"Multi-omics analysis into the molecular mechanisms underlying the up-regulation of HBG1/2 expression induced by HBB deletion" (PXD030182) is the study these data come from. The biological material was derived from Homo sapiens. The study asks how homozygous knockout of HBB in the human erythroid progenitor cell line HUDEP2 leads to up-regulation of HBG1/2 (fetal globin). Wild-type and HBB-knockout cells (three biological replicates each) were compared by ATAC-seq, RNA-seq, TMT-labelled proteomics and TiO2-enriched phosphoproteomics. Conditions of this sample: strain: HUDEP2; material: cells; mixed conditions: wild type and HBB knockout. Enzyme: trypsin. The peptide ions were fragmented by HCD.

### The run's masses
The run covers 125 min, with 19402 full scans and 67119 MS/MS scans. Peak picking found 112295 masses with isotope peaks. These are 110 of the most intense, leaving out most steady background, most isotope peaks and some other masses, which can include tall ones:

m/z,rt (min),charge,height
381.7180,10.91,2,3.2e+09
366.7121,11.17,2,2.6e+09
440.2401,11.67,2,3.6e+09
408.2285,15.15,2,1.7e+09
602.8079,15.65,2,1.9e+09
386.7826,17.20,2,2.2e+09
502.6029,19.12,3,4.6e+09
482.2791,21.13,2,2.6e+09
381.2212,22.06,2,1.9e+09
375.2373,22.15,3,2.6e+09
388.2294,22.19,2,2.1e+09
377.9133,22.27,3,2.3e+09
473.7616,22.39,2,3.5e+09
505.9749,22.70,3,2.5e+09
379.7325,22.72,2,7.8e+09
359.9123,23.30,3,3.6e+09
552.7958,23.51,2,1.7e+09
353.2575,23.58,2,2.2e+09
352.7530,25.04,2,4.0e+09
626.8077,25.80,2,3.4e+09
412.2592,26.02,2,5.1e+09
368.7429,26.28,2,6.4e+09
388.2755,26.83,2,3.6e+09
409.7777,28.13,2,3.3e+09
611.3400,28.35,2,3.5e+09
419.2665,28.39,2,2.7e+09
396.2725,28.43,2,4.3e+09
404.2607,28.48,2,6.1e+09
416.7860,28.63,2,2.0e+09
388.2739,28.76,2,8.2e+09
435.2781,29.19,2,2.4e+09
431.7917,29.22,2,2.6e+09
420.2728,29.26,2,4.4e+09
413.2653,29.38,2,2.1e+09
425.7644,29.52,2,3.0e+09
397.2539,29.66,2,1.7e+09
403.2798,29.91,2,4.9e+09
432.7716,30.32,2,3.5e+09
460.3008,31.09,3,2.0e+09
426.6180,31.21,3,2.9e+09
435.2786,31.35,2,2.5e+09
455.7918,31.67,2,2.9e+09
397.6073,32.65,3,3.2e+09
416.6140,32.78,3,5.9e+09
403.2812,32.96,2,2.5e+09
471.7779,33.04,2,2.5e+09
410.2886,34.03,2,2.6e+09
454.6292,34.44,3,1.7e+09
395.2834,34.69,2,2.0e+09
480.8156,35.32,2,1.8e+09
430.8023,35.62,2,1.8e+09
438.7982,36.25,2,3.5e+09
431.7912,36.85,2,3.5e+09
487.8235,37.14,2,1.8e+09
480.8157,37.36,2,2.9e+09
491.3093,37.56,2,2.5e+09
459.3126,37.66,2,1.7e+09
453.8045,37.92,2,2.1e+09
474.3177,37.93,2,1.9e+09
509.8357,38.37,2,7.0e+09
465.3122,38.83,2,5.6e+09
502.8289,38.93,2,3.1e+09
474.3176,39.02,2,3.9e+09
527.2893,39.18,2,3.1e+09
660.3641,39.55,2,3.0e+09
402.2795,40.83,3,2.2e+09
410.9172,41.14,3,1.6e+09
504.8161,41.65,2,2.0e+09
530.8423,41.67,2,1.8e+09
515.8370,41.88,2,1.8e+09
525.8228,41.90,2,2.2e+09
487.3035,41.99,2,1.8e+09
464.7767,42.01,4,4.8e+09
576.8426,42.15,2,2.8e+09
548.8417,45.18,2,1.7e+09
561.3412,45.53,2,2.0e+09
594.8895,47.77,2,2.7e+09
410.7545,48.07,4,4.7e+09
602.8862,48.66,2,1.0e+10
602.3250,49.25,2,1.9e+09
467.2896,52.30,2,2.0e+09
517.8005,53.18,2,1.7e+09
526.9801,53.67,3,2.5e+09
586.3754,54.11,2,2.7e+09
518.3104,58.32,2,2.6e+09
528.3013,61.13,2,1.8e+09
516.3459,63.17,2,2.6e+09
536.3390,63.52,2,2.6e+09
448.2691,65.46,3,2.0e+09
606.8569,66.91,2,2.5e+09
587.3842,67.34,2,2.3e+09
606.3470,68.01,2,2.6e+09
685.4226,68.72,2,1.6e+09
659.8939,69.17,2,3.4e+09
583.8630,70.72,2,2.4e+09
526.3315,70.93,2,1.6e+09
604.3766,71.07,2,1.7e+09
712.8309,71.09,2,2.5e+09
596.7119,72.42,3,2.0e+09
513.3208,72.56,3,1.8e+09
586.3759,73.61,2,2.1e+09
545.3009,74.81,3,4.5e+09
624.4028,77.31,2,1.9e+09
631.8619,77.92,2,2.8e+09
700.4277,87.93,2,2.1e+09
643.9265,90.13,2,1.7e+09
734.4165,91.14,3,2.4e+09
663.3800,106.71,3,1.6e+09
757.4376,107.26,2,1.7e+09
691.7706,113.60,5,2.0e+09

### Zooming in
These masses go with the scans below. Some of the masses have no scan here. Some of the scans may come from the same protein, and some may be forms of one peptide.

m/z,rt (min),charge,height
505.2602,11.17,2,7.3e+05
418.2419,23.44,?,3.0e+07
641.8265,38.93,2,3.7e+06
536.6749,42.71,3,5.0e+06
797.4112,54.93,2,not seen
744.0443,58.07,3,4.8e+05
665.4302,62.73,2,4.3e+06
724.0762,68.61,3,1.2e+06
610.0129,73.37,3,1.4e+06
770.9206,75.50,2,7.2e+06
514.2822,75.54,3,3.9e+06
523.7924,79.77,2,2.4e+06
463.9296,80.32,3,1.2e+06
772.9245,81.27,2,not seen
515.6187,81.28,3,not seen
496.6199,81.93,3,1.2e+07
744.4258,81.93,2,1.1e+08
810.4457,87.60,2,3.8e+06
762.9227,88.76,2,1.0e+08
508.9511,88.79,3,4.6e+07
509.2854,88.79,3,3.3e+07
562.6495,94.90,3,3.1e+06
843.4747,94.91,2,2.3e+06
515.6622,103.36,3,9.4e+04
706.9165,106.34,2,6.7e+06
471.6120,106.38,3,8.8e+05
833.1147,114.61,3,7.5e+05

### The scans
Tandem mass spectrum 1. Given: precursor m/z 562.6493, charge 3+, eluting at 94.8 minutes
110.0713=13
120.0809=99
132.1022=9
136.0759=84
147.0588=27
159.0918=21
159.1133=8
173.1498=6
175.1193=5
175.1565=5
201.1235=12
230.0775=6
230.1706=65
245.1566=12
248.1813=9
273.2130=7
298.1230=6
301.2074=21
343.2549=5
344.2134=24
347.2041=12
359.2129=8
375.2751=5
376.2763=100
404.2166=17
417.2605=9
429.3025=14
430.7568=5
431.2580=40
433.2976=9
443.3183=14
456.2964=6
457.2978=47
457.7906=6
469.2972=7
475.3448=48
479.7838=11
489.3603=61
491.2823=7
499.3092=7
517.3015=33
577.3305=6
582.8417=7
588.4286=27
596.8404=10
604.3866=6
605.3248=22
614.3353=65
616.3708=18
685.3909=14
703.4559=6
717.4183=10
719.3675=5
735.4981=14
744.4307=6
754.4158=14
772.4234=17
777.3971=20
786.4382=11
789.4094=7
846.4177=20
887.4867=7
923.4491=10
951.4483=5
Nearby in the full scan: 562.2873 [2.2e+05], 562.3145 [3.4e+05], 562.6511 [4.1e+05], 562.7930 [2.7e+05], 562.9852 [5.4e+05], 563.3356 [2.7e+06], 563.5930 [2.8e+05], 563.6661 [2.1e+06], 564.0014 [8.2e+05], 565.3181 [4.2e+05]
Suggested sequence: [+229.1629]-APTDYC[+71.0371]FVLK[+229.1629]
How sure: probable
Source protein: Amyloid beta A4 precursor protein-binding family B member 1-interacting protein (APBB1IP, Q7Z5R6)
Assigned peaks: y1 +K[+229.1629] at 376.2763, y2 +L at 489.3603, y3 +V at 588.4286, y4 +F at 735.4981, b1 +[+229.1629]-A at 301.2074, b3 +PT at 499.3092, b4 +D at 614.3353, b5 +Y at 777.3971, b6 +C[+71.0371] at 951.4483, a1 at 273.2130, a6 at 923.4491, immonium F at 120.0809, immonium Y at 136.0759, tag ion at 230.1706

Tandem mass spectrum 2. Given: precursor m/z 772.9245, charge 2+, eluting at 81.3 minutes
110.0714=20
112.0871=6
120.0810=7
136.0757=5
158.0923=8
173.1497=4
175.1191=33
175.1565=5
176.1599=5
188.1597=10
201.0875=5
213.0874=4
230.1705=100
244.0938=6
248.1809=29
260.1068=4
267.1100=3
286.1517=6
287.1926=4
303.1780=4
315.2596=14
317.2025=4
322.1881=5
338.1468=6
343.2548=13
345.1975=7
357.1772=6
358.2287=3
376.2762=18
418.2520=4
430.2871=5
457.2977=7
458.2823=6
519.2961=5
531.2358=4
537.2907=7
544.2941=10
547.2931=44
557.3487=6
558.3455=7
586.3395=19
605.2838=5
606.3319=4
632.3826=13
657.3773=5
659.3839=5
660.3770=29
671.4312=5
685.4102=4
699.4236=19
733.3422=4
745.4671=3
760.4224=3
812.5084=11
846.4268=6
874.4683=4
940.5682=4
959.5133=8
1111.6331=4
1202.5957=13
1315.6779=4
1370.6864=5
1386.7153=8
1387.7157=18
Suggested sequence: (tmt)-INELIQGNMQR
How sure: secure
Source protein: Histone deacetylase complex subunit SAP130 (SAP130, Q9H0E3)
Assigned peaks: y1 +R at 175.1191, y2 +Q at 303.1780, y5 +GNM at 605.2838, y6 +Q at 733.3422, y7 +I at 846.4268, y8 +L at 959.5133, y10 +NE at 1202.5957, b1 +(tmt)-I at 343.2548, b2 +N at 457.2977, b3 +E at 586.3395, b4 +L at 699.4236, b5 +I at 812.5084, b6 +Q at 940.5682, b8 +GN at 1111.6331, y1-NH3 at 158.0923, y2-NH3 at 286.1517, y4-NH3 at 531.2358, a1 at 315.2596, a3 at 558.3455, a4 at 671.4312, int. NEL at 357.1772, immonium R-NH3 at 112.0871, tag ion at 230.1705

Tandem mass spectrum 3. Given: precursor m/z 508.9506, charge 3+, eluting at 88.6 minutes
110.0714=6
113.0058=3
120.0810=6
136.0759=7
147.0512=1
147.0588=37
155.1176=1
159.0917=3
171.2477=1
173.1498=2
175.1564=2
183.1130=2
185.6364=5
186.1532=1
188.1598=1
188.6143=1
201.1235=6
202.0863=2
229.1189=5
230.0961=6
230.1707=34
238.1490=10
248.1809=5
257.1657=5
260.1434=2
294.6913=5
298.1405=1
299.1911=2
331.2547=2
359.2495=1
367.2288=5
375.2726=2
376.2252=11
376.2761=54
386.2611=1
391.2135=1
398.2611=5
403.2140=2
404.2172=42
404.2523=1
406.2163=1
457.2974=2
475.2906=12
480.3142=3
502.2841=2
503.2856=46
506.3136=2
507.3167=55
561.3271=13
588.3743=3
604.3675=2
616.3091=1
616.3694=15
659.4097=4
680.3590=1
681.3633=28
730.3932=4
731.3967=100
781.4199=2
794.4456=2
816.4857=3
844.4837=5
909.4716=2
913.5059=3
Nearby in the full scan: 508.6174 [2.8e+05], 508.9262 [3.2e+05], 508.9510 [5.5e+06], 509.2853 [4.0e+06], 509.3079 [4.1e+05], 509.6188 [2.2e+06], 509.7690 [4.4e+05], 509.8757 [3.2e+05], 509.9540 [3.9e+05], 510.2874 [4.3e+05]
Suggested sequence: [+229.1629]-C[+71.0371]VIDIC[+71.0371]MK[+229.1629]
How sure: probable
Source protein: Eukaryotic translation initiation factor 3 subunit D (EIF3D, O15371)
Assigned peaks: y1 +K[+229.1629] at 376.2761, y2 +M at 507.3167, y3 +C[+71.0371] at 681.3633, y4 +I at 794.4456, y5 +D at 909.4716, b1 +[+229.1629]-C[+71.0371] at 404.2172, b2 +V at 503.2856, b3 +I at 616.3694, b4 +D at 731.3967, b5 +I at 844.4837, y1-NH3 at 359.2495, a1 at 376.2252, a2 at 475.2906, a3 at 588.3743, a5 at 816.4857, int. ID-CO at 201.1235, int. ID at 229.1189, tag ion at 230.1707

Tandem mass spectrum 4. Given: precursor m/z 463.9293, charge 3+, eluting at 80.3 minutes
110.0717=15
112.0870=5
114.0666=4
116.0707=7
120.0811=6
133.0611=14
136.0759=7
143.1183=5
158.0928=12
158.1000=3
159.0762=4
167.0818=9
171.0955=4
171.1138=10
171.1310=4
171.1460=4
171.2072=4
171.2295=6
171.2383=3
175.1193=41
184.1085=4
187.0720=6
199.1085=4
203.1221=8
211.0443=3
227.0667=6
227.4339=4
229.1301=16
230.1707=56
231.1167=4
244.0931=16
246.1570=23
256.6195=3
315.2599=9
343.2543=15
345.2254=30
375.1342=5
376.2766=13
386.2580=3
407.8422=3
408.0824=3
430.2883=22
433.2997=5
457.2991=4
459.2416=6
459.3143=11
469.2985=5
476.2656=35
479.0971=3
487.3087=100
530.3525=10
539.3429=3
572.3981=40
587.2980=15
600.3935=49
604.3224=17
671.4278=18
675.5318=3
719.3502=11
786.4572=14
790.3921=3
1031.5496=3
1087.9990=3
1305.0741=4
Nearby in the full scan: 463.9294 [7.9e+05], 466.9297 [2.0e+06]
Suggested sequence: (tmt)-LSGLADQMVAR
How sure: secure
Source protein: CD2 antigen cytoplasmic tail-binding protein 2 (CD2BP2, O95400)
Assigned peaks: y1 +R at 175.1193, y2 +A at 246.1570, y3 +V at 345.2254, y4 +M at 476.2656, y5 +Q at 604.3224, y6 +D at 719.3502, y7 +A at 790.3921, b1 +(tmt)-L at 343.2543, b2 +S at 430.2883, b3 +G at 487.3087, b4 +L at 600.3935, b5 +A at 671.4278, b6 +D at 786.4572, y1-NH3 at 158.0928, y2-NH3 at 229.1301, y4-NH3 at 459.2416, y5-NH3 at 587.2980, b3-H2O at 469.2985, a1 at 315.2599, a3 at 459.3143, a4 at 572.3981, int. GL-CO at 143.1183, int. AD-CO at 159.0762, int. GL at 171.1138, int. AD at 187.0720, int. MV-CO at 203.1221, int. MV at 231.1167, int. DQ at 244.0931, int. DQM at 375.1342, immonium R-NH3 at 112.0870, tag ion at 230.1707

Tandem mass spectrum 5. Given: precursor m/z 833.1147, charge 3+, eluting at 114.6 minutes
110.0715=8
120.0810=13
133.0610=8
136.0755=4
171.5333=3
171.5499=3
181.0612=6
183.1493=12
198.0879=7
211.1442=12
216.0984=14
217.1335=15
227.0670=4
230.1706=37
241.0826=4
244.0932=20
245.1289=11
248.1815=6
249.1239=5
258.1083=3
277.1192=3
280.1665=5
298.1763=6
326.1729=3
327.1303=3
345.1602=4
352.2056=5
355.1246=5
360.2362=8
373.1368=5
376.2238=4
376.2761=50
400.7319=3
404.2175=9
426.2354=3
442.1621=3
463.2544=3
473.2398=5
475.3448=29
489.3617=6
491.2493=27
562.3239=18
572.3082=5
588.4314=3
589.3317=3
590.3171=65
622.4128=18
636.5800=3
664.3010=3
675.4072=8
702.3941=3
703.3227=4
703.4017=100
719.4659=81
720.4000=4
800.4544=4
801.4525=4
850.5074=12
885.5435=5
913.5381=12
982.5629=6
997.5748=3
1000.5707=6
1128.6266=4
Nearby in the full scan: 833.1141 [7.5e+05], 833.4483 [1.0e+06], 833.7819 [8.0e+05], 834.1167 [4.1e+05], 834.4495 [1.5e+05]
Suggested sequence: [+229.1629]-C[+71.0371]SVLPLSQN[+0.9840]QEFMPFVK[+229.1629]
How sure: uncertain
Next best: [+229.1629]-C[+71.0371]SVLPLSQNQ[+0.9840]EFMPFVK[+229.1629] (outside chance); [+229.1629]-C[+71.0371]SVLPLSQNQEFMPFVK[+229.1629] via the M+1 peak (outside chance)
Source protein: Glycine--tRNA ligase (GARS1, P41250)
Assigned peaks for the first candidate: y1 +K[+229.1629] at 376.2761, y2 +V at 475.3448, y3 +F at 622.4128, y4 +P at 719.4659, y4^2+ at 360.2362, y5 +M at 850.5074, y6 +F at 997.5748, b1 +[+229.1629]-C[+71.0371] at 404.2175, b2 +S at 491.2493, b3 +V at 590.3171, b4 +L at 703.4017, b5 +P at 800.4544, b6 +L at 913.5381, b7 +S at 1000.5707, b8 +Q at 1128.6266, b2-H2O at 473.2398, b3-H2O at 572.3082, b7-H2O at 982.5629, a1 at 376.2238, a2 at 463.2544, a3 at 562.3239, a4 at 675.4072, a6 at 885.5435, int. LP-CO at 183.1493, int. SQ-H2O at 198.0879, int. LP at 211.1442, int. SQ at 216.0984, int. PF-CO at 217.1335, int. QN[+0.9840] at 244.0932, int. PF at 245.1289, int. EF-CO at 249.1239, int. QE at 258.1083, int. EF at 277.1192, int. PLS-H2O at 280.1665, int. PLS at 298.1763, int. N[+0.9840]QE-H2O at 355.1246, int. N[+0.9840]QE at 373.1368, int. PLSQ at 426.2354, immonium F at 120.0810, tag ion at 230.1706

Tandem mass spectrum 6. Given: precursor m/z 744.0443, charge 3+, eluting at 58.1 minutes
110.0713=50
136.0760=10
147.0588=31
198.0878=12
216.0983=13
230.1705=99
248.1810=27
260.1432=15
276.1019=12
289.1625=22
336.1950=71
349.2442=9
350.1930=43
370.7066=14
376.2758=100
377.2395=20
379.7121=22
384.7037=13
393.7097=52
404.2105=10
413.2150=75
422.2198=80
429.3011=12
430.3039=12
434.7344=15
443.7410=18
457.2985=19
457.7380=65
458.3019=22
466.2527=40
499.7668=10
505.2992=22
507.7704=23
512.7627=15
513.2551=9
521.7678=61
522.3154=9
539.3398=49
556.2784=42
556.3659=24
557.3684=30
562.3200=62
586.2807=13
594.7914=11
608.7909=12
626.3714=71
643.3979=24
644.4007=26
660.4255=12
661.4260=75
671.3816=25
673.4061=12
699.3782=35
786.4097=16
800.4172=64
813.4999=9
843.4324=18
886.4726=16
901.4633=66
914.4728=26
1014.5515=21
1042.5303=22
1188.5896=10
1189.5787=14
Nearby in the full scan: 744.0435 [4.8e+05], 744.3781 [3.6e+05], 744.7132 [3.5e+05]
Suggested sequence: [+229.1629]-FQGHSGAQC[+71.0371]ITC[+71.0371]SYK[+229.1629]
How sure: probable
Source protein: FACT complex subunit SSRP1 (SSRP1, Q08945)
Assigned peaks: y1 +K[+229.1629] at 376.2758, y2 +Y at 539.3398, y3 +S at 626.3714, y4 +C[+71.0371] at 800.4172, y5 +T at 901.4633, y6 +I at 1014.5515, y7 +C[+71.0371] at 1188.5896, b1 +[+229.1629]-F at 377.2395, b2 +Q at 505.2992, b3 +G at 562.3200, b4 +H at 699.3782, b4^2+ at 350.1930, b5 +S at 786.4097, b5^2+ at 393.7097, b6 +G at 843.4324, b6^2+ at 422.2198, b7 +A at 914.4728, b7^2+ at 457.7380, b8 +Q at 1042.5303, b8^2+ at 521.7678, b9^2+ +C[+71.0371] at 608.7909, y2-NH3 at 522.3154, b5-H2O^2+ at 384.7037, b6-H2O^2+ at 413.2150, b8-H2O^2+ at 512.7627, b8-NH3^2+ at 513.2551, a1 at 349.2442, a4 at 671.3816, a7 at 886.4726, int. SGA-H2O at 198.0878, int. SGA at 216.0983, int. TC[+71.0371] at 276.1019, immonium H at 110.0713, immonium Y at 136.0760, tag ion at 230.1705

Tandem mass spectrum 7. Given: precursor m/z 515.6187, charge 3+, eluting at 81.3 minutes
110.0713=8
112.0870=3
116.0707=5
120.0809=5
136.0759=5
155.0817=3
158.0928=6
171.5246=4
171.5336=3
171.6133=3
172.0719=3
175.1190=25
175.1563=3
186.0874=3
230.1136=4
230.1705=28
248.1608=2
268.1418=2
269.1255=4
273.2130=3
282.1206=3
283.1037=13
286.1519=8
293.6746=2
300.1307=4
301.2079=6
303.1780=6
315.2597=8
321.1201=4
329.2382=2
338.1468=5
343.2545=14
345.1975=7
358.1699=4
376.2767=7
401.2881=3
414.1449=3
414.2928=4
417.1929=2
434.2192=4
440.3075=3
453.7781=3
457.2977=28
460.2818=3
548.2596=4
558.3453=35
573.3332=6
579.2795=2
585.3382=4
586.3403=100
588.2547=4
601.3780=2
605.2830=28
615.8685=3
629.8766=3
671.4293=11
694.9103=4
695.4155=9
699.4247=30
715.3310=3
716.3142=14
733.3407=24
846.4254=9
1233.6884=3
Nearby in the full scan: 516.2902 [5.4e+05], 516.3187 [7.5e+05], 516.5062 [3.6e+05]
The same neutral mass as scan 2, in a different charge state and at about the same time. Shared peaks include that scan's b2, b3, b4, y1, y2, y5, y6 and y7.
Suggested sequence: (tmt)-INELIQGNMQR
How sure: secure
Source protein: Histone deacetylase complex subunit SAP130 (SAP130, Q9H0E3)
Assigned peaks: y1 +R at 175.1190, y2 +Q at 303.1780, y3 +M at 434.2192, y4 +N at 548.2596, y5 +G at 605.2830, y6 +Q at 733.3407, y7 +I at 846.4254, b1 +(tmt)-I at 343.2545, b2 +N at 457.2977, b3 +E at 586.3403, b4 +L at 699.4247, y1-NH3 at 158.0928, y2-NH3 at 286.1519, y3-NH3 at 417.1929, y5-NH3 at 588.2547, y6-NH3 at 716.3142, a1 at 315.2597, a3 at 558.3453, a4 at 671.4293, int. GN at 172.0719, int. QG at 186.0874, int. QGN at 300.1307, immonium R-NH3 at 112.0870, tag ion at 230.1705

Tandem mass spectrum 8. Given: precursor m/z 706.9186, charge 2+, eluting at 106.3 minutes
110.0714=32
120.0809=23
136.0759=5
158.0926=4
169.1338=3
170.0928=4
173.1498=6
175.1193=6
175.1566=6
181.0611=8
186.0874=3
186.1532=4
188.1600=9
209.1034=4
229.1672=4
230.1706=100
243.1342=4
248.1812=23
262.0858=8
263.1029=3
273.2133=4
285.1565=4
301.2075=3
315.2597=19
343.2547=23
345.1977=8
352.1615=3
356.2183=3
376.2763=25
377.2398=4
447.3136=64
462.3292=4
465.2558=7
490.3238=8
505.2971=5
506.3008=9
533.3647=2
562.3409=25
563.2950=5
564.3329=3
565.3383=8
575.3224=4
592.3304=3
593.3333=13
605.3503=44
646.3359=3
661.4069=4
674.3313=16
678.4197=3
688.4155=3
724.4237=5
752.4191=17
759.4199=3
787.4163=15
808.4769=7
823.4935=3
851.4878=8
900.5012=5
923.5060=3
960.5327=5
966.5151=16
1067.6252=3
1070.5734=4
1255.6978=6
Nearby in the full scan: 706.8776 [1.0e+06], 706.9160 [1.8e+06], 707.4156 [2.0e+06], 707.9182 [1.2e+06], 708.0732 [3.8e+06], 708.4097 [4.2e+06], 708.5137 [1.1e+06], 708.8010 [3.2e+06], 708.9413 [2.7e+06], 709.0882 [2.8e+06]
Suggested sequence: (tmt)-LFDFVN(deam)AK(tmt)
How sure: probable
Source protein: FACT complex subunit SSRP1 (SSRP1, Q08945)
Assigned peaks: y1 +K(tmt) at 376.2763, y2 +A at 447.3136, y3 +N(deam) at 562.3409, y4 +V at 661.4069, y5 +F at 808.4769, y6 +D at 923.5060, y7 +F at 1070.5734, b1 +(tmt)-L at 343.2547, b2 +F at 490.3238, b3 +D at 605.3503, b4 +F at 752.4191, b5 +V at 851.4878, b6 +N(deam) at 966.5151, a1 at 315.2597, a2 at 462.3292, a4 at 724.4237, a5 at 823.4935, int. FD at 263.1029, immonium F at 120.0809, tag ion at 230.1706

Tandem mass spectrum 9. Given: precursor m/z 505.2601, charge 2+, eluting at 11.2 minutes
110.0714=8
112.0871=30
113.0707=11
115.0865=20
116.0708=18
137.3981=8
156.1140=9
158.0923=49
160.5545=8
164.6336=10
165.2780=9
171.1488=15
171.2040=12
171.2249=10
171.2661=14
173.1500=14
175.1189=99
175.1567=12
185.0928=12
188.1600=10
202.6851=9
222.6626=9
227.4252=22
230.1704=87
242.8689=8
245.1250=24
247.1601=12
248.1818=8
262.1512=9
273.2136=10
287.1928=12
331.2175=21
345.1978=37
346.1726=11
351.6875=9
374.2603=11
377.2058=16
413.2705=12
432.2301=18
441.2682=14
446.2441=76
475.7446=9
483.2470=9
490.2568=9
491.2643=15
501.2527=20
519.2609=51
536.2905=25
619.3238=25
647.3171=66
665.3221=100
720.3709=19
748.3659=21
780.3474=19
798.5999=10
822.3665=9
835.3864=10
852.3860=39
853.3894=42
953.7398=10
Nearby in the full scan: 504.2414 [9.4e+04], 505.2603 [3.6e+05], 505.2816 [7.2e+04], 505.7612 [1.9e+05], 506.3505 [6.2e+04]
Suggested sequence: (tmt)-DSSQTSR
How sure: probable
Source protein: La-related protein 1 (LARP1, Q6PKG0)
Assigned peaks: y1 +R at 175.1189, y2 +S at 262.1512, y6 at 665.3221, b1 +(tmt)-D at 345.1978, b2 +S at 432.2301, b3 +S at 519.2609, b4 +Q at 647.3171, b5 +T at 748.3659, y1-NH3 at 158.0923, y2-NH3 at 245.1250, y3-NH3 at 346.1726, b3-H2O at 501.2527, a4 at 619.3238, a5 at 720.3709, immonium R-NH3 at 112.0871, tag ion at 230.1704

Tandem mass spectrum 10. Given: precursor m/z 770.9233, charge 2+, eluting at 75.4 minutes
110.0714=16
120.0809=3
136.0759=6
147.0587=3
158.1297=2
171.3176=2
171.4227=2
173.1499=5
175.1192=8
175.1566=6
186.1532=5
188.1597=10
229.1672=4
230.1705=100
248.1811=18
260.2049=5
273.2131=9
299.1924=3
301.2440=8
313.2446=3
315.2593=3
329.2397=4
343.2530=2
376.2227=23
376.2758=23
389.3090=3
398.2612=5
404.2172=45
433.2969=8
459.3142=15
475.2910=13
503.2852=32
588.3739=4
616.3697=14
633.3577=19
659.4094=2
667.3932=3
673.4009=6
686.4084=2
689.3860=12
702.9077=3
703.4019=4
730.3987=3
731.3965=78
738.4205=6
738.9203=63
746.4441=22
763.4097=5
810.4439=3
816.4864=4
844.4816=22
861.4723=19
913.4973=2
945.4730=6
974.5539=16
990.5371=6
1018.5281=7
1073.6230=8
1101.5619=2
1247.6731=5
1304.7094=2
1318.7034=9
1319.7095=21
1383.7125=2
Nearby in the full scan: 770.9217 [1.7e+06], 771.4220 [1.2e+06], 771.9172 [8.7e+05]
Compared with scan 3, the neutral mass is about 16.00 Da heavier. Shared peaks include that scan's b1, b2, b3, b4, b5 and y1. Moved by the same mass: that scan's y4 to 810.4439.
Suggested sequence: [+229.1629]-C[+71.0371]VIDIC[+71.0371]M[+15.9949]K[+229.1629]
How sure: probable
Source protein: Eukaryotic translation initiation factor 3 subunit D (EIF3D, O15371)
Assigned peaks: y1 +K[+229.1629] at 376.2758, y4 +IC[+71.0371]M[+15.9949] at 810.4439, b1 +[+229.1629]-C[+71.0371] at 404.2172, b2 +V at 503.2852, b3 +I at 616.3697, b4 +D at 731.3965, b5 +I at 844.4816, b6 +C[+71.0371] at 1018.5281, y2-CH4SO at 459.3142, y3-CH4SO at 633.3577, y4-CH4SO at 746.4441, y5-CH4SO at 861.4723, y6-CH4SO at 974.5539, y7-CH4SO at 1073.6230, b7-CH4SO at 1101.5619, a1 at 376.2227, a2 at 475.2910, a3 at 588.3739, a4 at 703.4019, a5 at 816.4864, a6 at 990.5371, precursor-CH4SO^2+ at 738.9203, tag ion at 230.1705

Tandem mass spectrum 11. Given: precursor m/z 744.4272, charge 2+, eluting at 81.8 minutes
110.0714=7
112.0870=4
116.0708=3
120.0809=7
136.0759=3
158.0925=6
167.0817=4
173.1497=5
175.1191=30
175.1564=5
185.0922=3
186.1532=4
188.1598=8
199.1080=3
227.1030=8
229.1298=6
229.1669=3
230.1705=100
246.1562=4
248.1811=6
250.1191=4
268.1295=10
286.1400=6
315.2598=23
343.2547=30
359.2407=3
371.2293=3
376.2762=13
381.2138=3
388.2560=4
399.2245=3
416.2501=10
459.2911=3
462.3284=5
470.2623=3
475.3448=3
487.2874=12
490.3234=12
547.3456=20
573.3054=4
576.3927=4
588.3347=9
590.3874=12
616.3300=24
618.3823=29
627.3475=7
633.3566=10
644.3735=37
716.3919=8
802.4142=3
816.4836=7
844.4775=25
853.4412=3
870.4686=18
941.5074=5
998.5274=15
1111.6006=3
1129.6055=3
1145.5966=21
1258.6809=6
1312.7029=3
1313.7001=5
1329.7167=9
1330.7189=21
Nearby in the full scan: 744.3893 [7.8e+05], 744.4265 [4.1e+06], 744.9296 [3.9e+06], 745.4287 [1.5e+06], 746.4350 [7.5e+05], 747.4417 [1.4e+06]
Suggested sequence: (tmt)-LFGAPEPSTIAR
How sure: secure
Source protein: La-related protein 1 (LARP1, Q6PKG0)
Assigned peaks: y1 +R at 175.1191, y2 +A at 246.1562, y3 +I at 359.2407, y6 +PST at 644.3735, y8 +PE at 870.4686, y9 +A at 941.5074, y10 +G at 998.5274, y11 +F at 1145.5966, y11^2+ at 573.3054, b1 +(tmt)-L at 343.2547, b2 +F at 490.3234, b3 +G at 547.3456, b4 +A at 618.3823, b6 +PE at 844.4775, b9 +PST at 1129.6055, y1-NH3 at 158.0925, y2-NH3 at 229.1298, y6-NH3 at 627.3475, y8-NH3 at 853.4412, b9-H2O at 1111.6006, a1 at 315.2598, a2 at 462.3284, a4 at 590.3874, a6 at 816.4836, int. PS-H2O at 167.0817, int. PS at 185.0922, int. PE-CO at 199.1080, int. PE at 227.1030, int. PST-H2O at 268.1295, int. PST at 286.1400, int. PSTI at 399.2245, int. PSTIA at 470.2623, immonium R-NH3 at 112.0870, immonium F at 120.0809, tag ion at 230.1705

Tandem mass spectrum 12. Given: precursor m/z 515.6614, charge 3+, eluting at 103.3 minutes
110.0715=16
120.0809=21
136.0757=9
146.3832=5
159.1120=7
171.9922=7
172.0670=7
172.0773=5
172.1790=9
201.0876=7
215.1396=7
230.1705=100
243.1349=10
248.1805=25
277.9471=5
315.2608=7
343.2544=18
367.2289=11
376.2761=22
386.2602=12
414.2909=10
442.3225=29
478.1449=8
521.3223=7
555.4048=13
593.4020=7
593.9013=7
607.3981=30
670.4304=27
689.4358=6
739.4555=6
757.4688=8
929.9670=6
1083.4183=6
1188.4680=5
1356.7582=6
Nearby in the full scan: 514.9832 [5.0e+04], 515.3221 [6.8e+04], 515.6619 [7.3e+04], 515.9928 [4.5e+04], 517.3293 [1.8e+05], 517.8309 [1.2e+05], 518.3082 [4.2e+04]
Suggested sequence: (tmt)-LVLDSVK(tmt)LEA
How sure: probable
Source protein: Tubulin-specific chaperone A (TBCA, O75347)
Assigned peaks: y4 at 689.4358, b1 +(tmt)-L at 343.2544, b2 +V at 442.3225, b3 +L at 555.4048, b4 +D at 670.4304, b5 +S at 757.4688, b7^2+ +VK(tmt) at 607.3981, y2-H2O at 201.0876, b5-H2O at 739.4555, a1 at 315.2608, tag ion at 230.1705

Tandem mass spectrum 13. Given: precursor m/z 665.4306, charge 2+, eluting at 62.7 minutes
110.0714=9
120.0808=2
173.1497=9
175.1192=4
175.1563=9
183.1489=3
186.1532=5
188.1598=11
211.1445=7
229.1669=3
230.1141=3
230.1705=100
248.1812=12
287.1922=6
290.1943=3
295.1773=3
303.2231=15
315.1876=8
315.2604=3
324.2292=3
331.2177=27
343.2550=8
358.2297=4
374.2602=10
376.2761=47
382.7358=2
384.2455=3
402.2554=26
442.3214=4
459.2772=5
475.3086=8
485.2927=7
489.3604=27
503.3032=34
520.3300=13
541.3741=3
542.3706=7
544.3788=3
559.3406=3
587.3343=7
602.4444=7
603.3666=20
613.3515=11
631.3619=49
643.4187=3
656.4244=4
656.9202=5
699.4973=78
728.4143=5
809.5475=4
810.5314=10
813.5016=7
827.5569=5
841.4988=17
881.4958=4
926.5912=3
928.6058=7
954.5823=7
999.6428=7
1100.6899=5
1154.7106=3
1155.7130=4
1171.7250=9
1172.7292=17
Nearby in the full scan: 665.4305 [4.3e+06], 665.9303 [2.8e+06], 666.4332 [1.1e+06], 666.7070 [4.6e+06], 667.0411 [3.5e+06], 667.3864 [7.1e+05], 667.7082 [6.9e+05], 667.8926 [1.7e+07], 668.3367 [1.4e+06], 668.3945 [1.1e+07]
Suggested sequence: (tmt)-TATQPLLK(tmt)
How sure: secure
Source protein: Solute carrier family 12 member 2 (SLC12A2, P55011)
Assigned peaks: y1 +K(tmt) at 376.2761, y2 +L at 489.3604, y3 +L at 602.4444, y4 +P at 699.4973, y5 +Q at 827.5569, y6 +T at 928.6058, y7 +A at 999.6428, b1 +(tmt)-T at 331.2177, b2 +A at 402.2554, b3 +T at 503.3032, b4 +Q at 631.3619, b5 +P at 728.4143, b6 +L at 841.4988, b7 +L at 954.5823, y5-NH3 at 810.5314, b2-H2O at 384.2455, b3-H2O at 485.2927, b4-H2O at 613.3515, a1 at 303.2231, a2 at 374.2602, a3 at 475.3086, a4 at 603.3666, a6 at 813.5016, a7 at 926.5912, precursor-H2O^2+ at 656.4244, precursor-NH3^2+ at 656.9202, int. PL-CO at 183.1489, int. PL at 211.1445, int. TQ at 230.1141, int. PLL at 324.2292, tag ion at 230.1705

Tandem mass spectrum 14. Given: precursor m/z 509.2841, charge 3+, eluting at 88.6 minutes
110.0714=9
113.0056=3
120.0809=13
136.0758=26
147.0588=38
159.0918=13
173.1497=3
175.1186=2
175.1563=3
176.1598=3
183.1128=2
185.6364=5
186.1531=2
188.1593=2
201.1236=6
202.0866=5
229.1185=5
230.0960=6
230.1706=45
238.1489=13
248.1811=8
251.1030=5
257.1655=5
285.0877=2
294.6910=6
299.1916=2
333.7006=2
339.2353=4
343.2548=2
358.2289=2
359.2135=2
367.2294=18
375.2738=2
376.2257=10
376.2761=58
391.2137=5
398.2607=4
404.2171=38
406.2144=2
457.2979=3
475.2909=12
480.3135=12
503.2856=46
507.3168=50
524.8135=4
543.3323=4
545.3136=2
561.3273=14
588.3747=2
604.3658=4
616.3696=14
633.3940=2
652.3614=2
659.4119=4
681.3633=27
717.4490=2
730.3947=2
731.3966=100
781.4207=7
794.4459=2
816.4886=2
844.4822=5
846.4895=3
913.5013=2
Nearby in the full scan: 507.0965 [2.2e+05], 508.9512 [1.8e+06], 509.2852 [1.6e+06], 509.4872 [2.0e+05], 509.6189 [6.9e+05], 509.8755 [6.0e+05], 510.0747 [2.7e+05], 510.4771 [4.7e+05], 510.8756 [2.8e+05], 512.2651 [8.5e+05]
Suggested sequence: [+229.1629]-C[+71.0371]VIDIC[+71.0371]MK[+229.1629] via the M+1 peak
How sure: probable
Source protein: Eukaryotic translation initiation factor 3 subunit D (EIF3D, O15371)
Assigned peaks: y1 +K[+229.1629] at 376.2761, y2 +M at 507.3168, y3 +C[+71.0371] at 681.3633, y4 +I at 794.4459, b1 +[+229.1629]-C[+71.0371] at 404.2171, b2 +V at 503.2856, b3 +I at 616.3696, b4 +D at 731.3966, b5 +I at 844.4822, a1 at 376.2257, a2 at 475.2909, a3 at 588.3747, a5 at 816.4886, int. ID-CO at 201.1236, int. ID at 229.1185, tag ion at 230.1706

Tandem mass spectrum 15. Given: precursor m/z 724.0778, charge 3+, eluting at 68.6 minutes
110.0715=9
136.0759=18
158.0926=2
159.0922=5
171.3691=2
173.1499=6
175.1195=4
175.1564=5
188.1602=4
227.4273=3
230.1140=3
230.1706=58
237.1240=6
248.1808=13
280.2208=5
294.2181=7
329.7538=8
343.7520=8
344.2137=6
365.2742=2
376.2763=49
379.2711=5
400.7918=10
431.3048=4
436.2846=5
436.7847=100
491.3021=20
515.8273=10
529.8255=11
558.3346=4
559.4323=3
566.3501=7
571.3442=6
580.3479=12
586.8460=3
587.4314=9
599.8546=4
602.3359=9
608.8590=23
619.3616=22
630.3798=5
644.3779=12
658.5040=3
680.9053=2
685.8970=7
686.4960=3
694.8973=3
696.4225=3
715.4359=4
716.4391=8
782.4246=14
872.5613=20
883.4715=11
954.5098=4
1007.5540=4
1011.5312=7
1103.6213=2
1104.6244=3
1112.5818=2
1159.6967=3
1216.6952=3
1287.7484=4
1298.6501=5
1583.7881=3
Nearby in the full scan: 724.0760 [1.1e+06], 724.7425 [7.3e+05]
Suggested sequence: (tmt)-K(tmt)VADWTGATYQDK(tmt)
How sure: secure
Source protein: Eukaryotic translation initiation factor 3 subunit D (EIF3D, O15371)
Assigned peaks: y1 +K(tmt) at 376.2763, y2 +D at 491.3021, y3 +Q at 619.3616, y4 +Y at 782.4246, y5 +T at 883.4715, y6 +A at 954.5098, y7 +G at 1011.5312, y8 +T at 1112.5818, y9 +W at 1298.6501, y12 +VAD at 1583.7881, b1 +(tmt)-K(tmt) at 587.4314, b1^2+ at 294.2181, b2 +V at 686.4960, b2^2+ at 343.7520, b3^2+ +A at 379.2711, b4 +D at 872.5613, b4^2+ at 436.7847, b5^2+ +W at 529.8255, b6 +T at 1159.6967, b6^2+ at 580.3479, b7^2+ +G at 608.8590, b8 +A at 1287.7484, b8^2+ at 644.3779, b9^2+ +T at 694.8973, y3-NH3 at 602.3359, b6-H2O^2+ at 571.3442, b7-H2O^2+ at 599.8546, b9-H2O^2+ at 685.8970, a1 at 559.4323, a2 at 658.5040, int. TGA at 230.1140, immonium Y at 136.0759, immonium W at 159.0922, tag ion at 230.1706

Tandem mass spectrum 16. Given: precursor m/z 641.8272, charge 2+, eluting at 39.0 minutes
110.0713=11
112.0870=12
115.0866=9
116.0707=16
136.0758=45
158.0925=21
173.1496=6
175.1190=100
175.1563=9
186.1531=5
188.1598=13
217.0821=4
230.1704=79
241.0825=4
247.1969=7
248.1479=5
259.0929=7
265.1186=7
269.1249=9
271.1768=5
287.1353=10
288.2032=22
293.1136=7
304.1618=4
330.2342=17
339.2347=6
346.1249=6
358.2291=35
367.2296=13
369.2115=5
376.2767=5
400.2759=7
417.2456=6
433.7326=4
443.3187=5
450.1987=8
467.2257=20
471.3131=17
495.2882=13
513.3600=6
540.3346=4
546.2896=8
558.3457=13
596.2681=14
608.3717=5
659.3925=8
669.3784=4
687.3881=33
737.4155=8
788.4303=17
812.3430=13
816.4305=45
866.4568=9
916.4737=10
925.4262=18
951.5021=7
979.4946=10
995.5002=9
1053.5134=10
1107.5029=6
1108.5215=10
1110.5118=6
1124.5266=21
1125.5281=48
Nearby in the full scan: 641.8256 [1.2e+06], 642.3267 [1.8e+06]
Suggested sequence: (tmt)-QLSEEYER
How sure: secure
Source protein: STAGA complex 65 subunit gamma (SUPT7L, O94864)
Assigned peaks: y1 +R at 175.1190, y2 +E at 304.1618, y3 +Y at 467.2257, y4 +E at 596.2681, y6 +SE at 812.3430, y7 +L at 925.4262, b1 +(tmt)-Q at 358.2291, b2 +L at 471.3131, b3 +S at 558.3457, b4 +E at 687.3881, b5 +E at 816.4305, b6 +Y at 979.4946, y1-NH3 at 158.0925, y2-NH3 at 287.1353, y3-NH3 at 450.1987, b3-H2O at 540.3346, b4-H2O at 669.3784, a1 at 330.2342, a2 at 443.3187, a4 at 659.3925, a5 at 788.4303, a6 at 951.5021, int. SE at 217.0821, int. EE-H2O at 241.0825, int. EE at 259.0929, int. EY-CO at 265.1186, int. EY at 293.1136, int. SEE at 346.1249, immonium R-NH3 at 112.0870, immonium Y at 136.0758, tag ion at 230.1704
Likely interfering peptide: (tmt)-HQLEEELR/2 at m/z 641.85, with y2 at 288.2032, y3 at 417.2456, b2 at 495.2882, y4 at 546.2896, b3 at 608.3717, b4 at 737.4155, b5 at 866.4568, y7 at 916.4737, b6 at 995.5002

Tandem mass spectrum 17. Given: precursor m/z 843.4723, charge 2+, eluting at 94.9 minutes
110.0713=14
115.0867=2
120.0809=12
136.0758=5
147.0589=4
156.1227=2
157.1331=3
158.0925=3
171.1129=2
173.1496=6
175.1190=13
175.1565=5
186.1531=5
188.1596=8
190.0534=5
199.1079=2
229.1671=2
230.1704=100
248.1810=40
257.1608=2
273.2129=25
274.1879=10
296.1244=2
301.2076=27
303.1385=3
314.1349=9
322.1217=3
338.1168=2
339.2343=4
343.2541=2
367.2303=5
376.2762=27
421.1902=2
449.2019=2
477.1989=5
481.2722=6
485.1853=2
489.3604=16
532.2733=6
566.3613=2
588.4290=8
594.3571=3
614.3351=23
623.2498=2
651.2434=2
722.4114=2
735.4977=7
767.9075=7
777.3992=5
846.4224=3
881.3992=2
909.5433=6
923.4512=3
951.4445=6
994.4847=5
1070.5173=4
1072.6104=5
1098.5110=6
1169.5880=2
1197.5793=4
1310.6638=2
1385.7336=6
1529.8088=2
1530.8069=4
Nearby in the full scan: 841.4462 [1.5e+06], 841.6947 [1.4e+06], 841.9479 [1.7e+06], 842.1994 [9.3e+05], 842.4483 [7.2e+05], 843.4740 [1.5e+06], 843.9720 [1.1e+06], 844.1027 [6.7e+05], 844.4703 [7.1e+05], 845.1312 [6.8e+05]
The same neutral mass as scan 1, in a different charge state and at about the same time. Shared peaks include that scan's b1, b4, b5, b6, y1, y2, y3 and y4.
Suggested sequence: [+229.1629]-APTDYC[+71.0371]FVLK[+229.1629]
How sure: probable
Source protein: Amyloid beta A4 precursor protein-binding family B member 1-interacting protein (APBB1IP, Q7Z5R6)
Assigned peaks: y1 +K[+229.1629] at 376.2762, y2 +L at 489.3604, y3 +V at 588.4290, y4 +F at 735.4977, y5 +C[+71.0371] at 909.5433, y6 +Y at 1072.6104, y9 +PTD at 1385.7336, b1 +[+229.1629]-A at 301.2076, b4 +PTD at 614.3351, b5 +Y at 777.3992, b6 +C[+71.0371] at 951.4445, b7 +F at 1098.5110, b8 +V at 1197.5793, b9 +L at 1310.6638, a1 at 273.2129, a6 at 923.4512, a7 at 1070.5173, a8 at 1169.5880, int. PTD-H2O at 296.1244, int. PTD at 314.1349, int. C[+71.0371]FV at 421.1902, int. PTDY at 477.1989, int. YC[+71.0371]F at 485.1853, int. PTDYC[+71.0371] at 651.2434, immonium F at 120.0809, immonium Y at 136.0758, tag ion at 230.1704

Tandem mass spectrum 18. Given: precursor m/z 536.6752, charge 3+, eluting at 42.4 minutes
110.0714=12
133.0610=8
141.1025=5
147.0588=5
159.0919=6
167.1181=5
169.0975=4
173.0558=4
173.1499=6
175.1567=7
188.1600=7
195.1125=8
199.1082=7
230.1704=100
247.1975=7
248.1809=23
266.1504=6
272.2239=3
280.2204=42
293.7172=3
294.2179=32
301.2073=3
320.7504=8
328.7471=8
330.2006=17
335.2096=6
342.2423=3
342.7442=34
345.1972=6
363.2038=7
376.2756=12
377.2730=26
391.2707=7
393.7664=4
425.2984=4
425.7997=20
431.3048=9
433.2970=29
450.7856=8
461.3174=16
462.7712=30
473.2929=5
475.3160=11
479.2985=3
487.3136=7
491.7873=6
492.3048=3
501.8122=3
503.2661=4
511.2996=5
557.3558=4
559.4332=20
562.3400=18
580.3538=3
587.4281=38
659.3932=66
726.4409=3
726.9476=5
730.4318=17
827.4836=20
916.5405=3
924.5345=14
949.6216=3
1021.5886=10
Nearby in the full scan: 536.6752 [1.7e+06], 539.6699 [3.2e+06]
Suggested sequence: (tmt)-K(tmt)PPPAPEGK(tmt)
How sure: secure
Source protein: La-related protein 1 (LARP1, Q6PKG0)
Assigned peaks: y1 +K(tmt) at 376.2756, y2 +G at 433.2970, y3 +E at 562.3400, y4 +P at 659.3932, y4^2+ at 330.2006, y5 +A at 730.4318, y6 +P at 827.4836, y7 +P at 924.5345, y7^2+ at 462.7712, y8 +P at 1021.5886, y8^2+ at 511.2996, b1 +(tmt)-K(tmt) at 587.4281, b1^2+ at 294.2179, b2^2+ +P at 342.7442, b3^2+ +P at 391.2707, b5 +PA at 949.6216, b5^2+ at 475.3160, a1 at 559.4332, int. PA-CO at 141.1025, int. PP-CO at 167.1181, int. PA at 169.0975, int. PP at 195.1125, int. PPA at 266.1504, int. PPPA at 363.2038, tag ion at 230.1704

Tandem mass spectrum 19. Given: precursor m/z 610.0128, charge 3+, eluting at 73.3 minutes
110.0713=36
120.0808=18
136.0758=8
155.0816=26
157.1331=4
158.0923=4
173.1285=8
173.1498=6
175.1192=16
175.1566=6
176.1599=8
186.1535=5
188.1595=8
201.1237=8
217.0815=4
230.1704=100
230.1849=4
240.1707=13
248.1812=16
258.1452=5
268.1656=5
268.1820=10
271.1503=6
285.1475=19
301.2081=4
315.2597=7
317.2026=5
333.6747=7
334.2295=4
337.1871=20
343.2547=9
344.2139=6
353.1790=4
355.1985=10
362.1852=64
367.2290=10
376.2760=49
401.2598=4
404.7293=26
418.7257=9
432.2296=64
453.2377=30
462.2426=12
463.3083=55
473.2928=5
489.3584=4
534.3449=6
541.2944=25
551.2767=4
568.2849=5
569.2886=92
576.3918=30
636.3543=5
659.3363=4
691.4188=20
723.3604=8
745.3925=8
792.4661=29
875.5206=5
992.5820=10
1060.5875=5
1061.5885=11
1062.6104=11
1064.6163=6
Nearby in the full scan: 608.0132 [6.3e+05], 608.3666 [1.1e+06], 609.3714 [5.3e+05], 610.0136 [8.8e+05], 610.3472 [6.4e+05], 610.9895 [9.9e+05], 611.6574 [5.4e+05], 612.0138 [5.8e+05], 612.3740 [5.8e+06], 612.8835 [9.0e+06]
Suggested sequence: (tmt)-SDHPGISITDLSK(tmt)
How sure: secure
Source protein: FACT complex subunit SSRP1 (SSRP1, Q08945)
Assigned peaks: y1 +K(tmt) at 376.2760, y2 +S at 463.3083, y3 +L at 576.3918, y4 +D at 691.4188, y5 +T at 792.4661, y7 +SI at 992.5820, b1 +(tmt)-S at 317.2026, b2 +D at 432.2296, b3 +H at 569.2886, b3^2+ at 285.1475, b4^2+ +P at 333.6747, b5 +G at 723.3604, b5^2+ at 362.1852, b6^2+ +I at 418.7257, b7^2+ +S at 462.2426, b3-H2O at 551.2767, b5-H2O^2+ at 353.1790, b7-H2O^2+ at 453.2377, a3 at 541.2944, int. PG at 155.0816, int. IS-CO at 173.1285, int. IS at 201.1237, int. TD at 217.0815, int. GIS at 258.1452, int. PGI at 268.1656, int. PGIS at 355.1985, immonium H at 110.0713, tag ion at 230.1704

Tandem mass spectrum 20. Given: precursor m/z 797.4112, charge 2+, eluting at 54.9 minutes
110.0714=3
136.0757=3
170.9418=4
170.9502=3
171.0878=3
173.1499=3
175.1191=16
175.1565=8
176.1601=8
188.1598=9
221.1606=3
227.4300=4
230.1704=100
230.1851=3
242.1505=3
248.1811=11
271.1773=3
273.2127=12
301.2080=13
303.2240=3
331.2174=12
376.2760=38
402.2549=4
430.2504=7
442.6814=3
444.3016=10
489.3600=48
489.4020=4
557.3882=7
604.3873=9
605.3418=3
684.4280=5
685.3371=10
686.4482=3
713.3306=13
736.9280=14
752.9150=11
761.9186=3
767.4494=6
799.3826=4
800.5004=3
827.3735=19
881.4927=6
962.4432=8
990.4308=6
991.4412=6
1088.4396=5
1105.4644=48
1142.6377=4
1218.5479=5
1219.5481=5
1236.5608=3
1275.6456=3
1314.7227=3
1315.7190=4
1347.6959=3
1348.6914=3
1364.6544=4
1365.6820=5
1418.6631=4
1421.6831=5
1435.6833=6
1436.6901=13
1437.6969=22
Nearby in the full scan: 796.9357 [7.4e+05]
Suggested sequence: (tmt)-AED(-h2o)GENYDIK(tmt)
How sure: uncertain
Next best: (tmt)-AEDGE(-h2o)NYDIK(tmt) (outside chance)
Source protein: Tubulin-specific chaperone A (TBCA, O75347)
Assigned peaks for the first candidate: y1 +K(tmt) at 376.2760, y2 +I at 489.3600, y3 +D at 604.3873, y4 +Y at 767.4494, y5 +N at 881.4927, b1 +(tmt)-A at 301.2080, b2 +E at 430.2504, b5 +D(-h2o)GE at 713.3306, b6 +N at 827.3735, b7 +Y at 990.4308, b8 +D at 1105.4644, b9 +I at 1218.5479, b8-NH3 at 1088.4396, a1 at 273.2127, a2 at 402.2549, a5 at 685.3371, a6 at 799.3826, a7 at 962.4432, immonium Y at 136.0757, tag ion at 230.1704, b7 M+1 at 991.4412, b9 M+1 at 1219.5481

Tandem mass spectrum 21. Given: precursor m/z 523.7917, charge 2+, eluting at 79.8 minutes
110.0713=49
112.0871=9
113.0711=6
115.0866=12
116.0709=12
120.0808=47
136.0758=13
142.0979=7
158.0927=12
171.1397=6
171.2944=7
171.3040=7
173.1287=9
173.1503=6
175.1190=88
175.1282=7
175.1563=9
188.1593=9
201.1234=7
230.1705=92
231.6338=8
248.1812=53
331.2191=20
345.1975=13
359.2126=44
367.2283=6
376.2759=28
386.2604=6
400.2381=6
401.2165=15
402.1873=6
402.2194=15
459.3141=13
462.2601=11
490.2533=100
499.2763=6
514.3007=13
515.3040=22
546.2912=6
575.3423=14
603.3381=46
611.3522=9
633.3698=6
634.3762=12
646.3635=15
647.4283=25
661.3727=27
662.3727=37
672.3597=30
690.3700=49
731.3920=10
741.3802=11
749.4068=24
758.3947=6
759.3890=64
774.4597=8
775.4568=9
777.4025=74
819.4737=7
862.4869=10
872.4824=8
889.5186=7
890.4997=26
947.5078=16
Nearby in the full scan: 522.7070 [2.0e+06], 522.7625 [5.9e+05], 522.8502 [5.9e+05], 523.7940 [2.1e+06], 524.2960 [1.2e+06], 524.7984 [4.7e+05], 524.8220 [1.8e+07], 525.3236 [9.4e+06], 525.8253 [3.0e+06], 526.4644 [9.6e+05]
Suggested sequence: unknown

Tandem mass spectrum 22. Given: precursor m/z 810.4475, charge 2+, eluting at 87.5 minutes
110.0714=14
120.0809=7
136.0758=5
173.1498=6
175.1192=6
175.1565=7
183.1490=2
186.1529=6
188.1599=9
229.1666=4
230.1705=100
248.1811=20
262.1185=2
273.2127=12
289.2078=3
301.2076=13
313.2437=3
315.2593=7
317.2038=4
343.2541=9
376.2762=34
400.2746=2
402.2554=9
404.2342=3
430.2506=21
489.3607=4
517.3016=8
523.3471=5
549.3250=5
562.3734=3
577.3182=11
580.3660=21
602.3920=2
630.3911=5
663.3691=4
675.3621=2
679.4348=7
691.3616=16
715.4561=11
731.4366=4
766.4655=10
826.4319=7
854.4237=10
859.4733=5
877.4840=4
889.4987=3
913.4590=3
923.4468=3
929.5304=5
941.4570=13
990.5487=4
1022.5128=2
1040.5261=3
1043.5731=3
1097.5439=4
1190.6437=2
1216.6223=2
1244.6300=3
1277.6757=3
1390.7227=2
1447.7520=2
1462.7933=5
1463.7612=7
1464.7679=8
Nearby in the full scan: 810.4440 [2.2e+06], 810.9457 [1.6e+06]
Suggested sequence: (tmt)-AEFNYSVGFK(tmt)
How sure: secure
Source protein: Amyloid beta A4 precursor protein-binding family B member 1-interacting protein (APBB1IP, Q7Z5R6)
Assigned peaks: y1 +K(tmt) at 376.2762, y2 +F at 523.3471, y3 +G at 580.3660, y4 +V at 679.4348, y5 +S at 766.4655, y6 +Y at 929.5304, y7 +N at 1043.5731, y8 +F at 1190.6437, b1 +(tmt)-A at 301.2076, b2 +E at 430.2506, b3 +F at 577.3182, b4 +N at 691.3616, b5 +Y at 854.4237, b6 +S at 941.4570, b7 +V at 1040.5261, b8 +G at 1097.5439, b6-H2O at 923.4468, b7-H2O at 1022.5128, a1 at 273.2127, a2 at 402.2554, a3 at 549.3250, a4 at 663.3691, a5 at 826.4319, a6 at 913.4590, int. FN at 262.1185, immonium F at 120.0809, immonium Y at 136.0758, tag ion at 230.1705

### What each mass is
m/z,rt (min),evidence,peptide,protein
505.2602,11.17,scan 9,(tmt)-DSSQTSR,LARP1
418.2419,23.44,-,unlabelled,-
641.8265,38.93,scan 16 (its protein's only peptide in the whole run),(tmt)-QLSEEYER,SUPT7L (rests on one peptide)
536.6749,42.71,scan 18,(tmt)-K(tmt)PPPAPEGK(tmt),LARP1
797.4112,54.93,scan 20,(tmt)-AED(-h2o)GENYDIK(tmt) (site uncertain),TBCA
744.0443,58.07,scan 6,[+229.1629]-FQGHSGAQC[+71.0371]ITC[+71.0371]SYK[+229.1629],SSRP1
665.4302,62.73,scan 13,(tmt)-TATQPLLK(tmt),SLC12A2
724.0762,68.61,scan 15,(tmt)-K(tmt)VADWTGATYQDK(tmt),EIF3D
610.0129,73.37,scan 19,(tmt)-SDHPGISITDLSK(tmt),SSRP1
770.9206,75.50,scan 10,[+229.1629]-C[+71.0371]VIDIC[+71.0371]M[+15.9949]K[+229.1629],EIF3D
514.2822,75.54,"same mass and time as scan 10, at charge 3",[+229.1629]-C[+71.0371]VIDIC[+71.0371]M[+15.9949]K[+229.1629],EIF3D
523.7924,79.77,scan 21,unlabelled,-
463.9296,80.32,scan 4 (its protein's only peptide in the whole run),(tmt)-LSGLADQMVAR,CD2BP2 (rests on one peptide)
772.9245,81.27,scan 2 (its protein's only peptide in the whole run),(tmt)-INELIQGNMQR,SAP130 (rests on one peptide)
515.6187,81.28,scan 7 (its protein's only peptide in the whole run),(tmt)-INELIQGNMQR,SAP130 (rests on one peptide)
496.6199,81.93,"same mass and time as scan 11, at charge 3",(tmt)-LFGAPEPSTIAR,LARP1
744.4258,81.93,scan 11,(tmt)-LFGAPEPSTIAR,LARP1
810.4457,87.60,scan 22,(tmt)-AEFNYSVGFK(tmt),APBB1IP
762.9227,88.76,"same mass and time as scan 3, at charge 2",[+229.1629]-C[+71.0371]VIDIC[+71.0371]MK[+229.1629],EIF3D
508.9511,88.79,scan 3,[+229.1629]-C[+71.0371]VIDIC[+71.0371]MK[+229.1629],EIF3D
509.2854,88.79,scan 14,[+229.1629]-C[+71.0371]VIDIC[+71.0371]MK[+229.1629] via the M+1 peak,EIF3D
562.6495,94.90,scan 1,[+229.1629]-APTDYC[+71.0371]FVLK[+229.1629],APBB1IP
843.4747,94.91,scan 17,[+229.1629]-APTDYC[+71.0371]FVLK[+229.1629],APBB1IP
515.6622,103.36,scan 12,(tmt)-LVLDSVK(tmt)LEA,TBCA
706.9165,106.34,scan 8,(tmt)-LFDFVN(deam)AK(tmt),SSRP1
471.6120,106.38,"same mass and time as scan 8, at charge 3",(tmt)-LFDFVN(deam)AK(tmt),SSRP1
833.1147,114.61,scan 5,[+229.1629]-C[+71.0371]SVLPLSQN[+0.9840]QEFMPFVK[+229.1629] (uncertain),GARS1

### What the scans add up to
- Scans 1, 17 and 22: 2 peptides of Amyloid beta A4 precursor protein-binding family B member 1-interacting protein (APBB1IP, Q7Z5R6). These scans cover residues 41-50 and 376-385 of its 666 residues.
- Scans 3, 10, 14 and 15: 2 peptides of Eukaryotic translation initiation factor 3 subunit D (EIF3D, O15371). These scans cover residues 41-53 and 493-500 of its 548 residues.
- Scans 6, 8 and 19: 3 peptides of FACT complex subunit SSRP1 (SSRP1, Q08945). These scans cover residues 332-346, 414-421 and 567-579 of its 709 residues.
- Scans 9, 11 and 18: 3 peptides of La-related protein 1 (LARP1, Q6PKG0). These scans cover residues 28-36, 754-765 and 793-799 of its 1096 residues.
- Scans 12 and 20: 2 peptides of Tubulin-specific chaperone A (TBCA, O75347). These scans cover residues 42-51 and 99-108 of its 108 residues.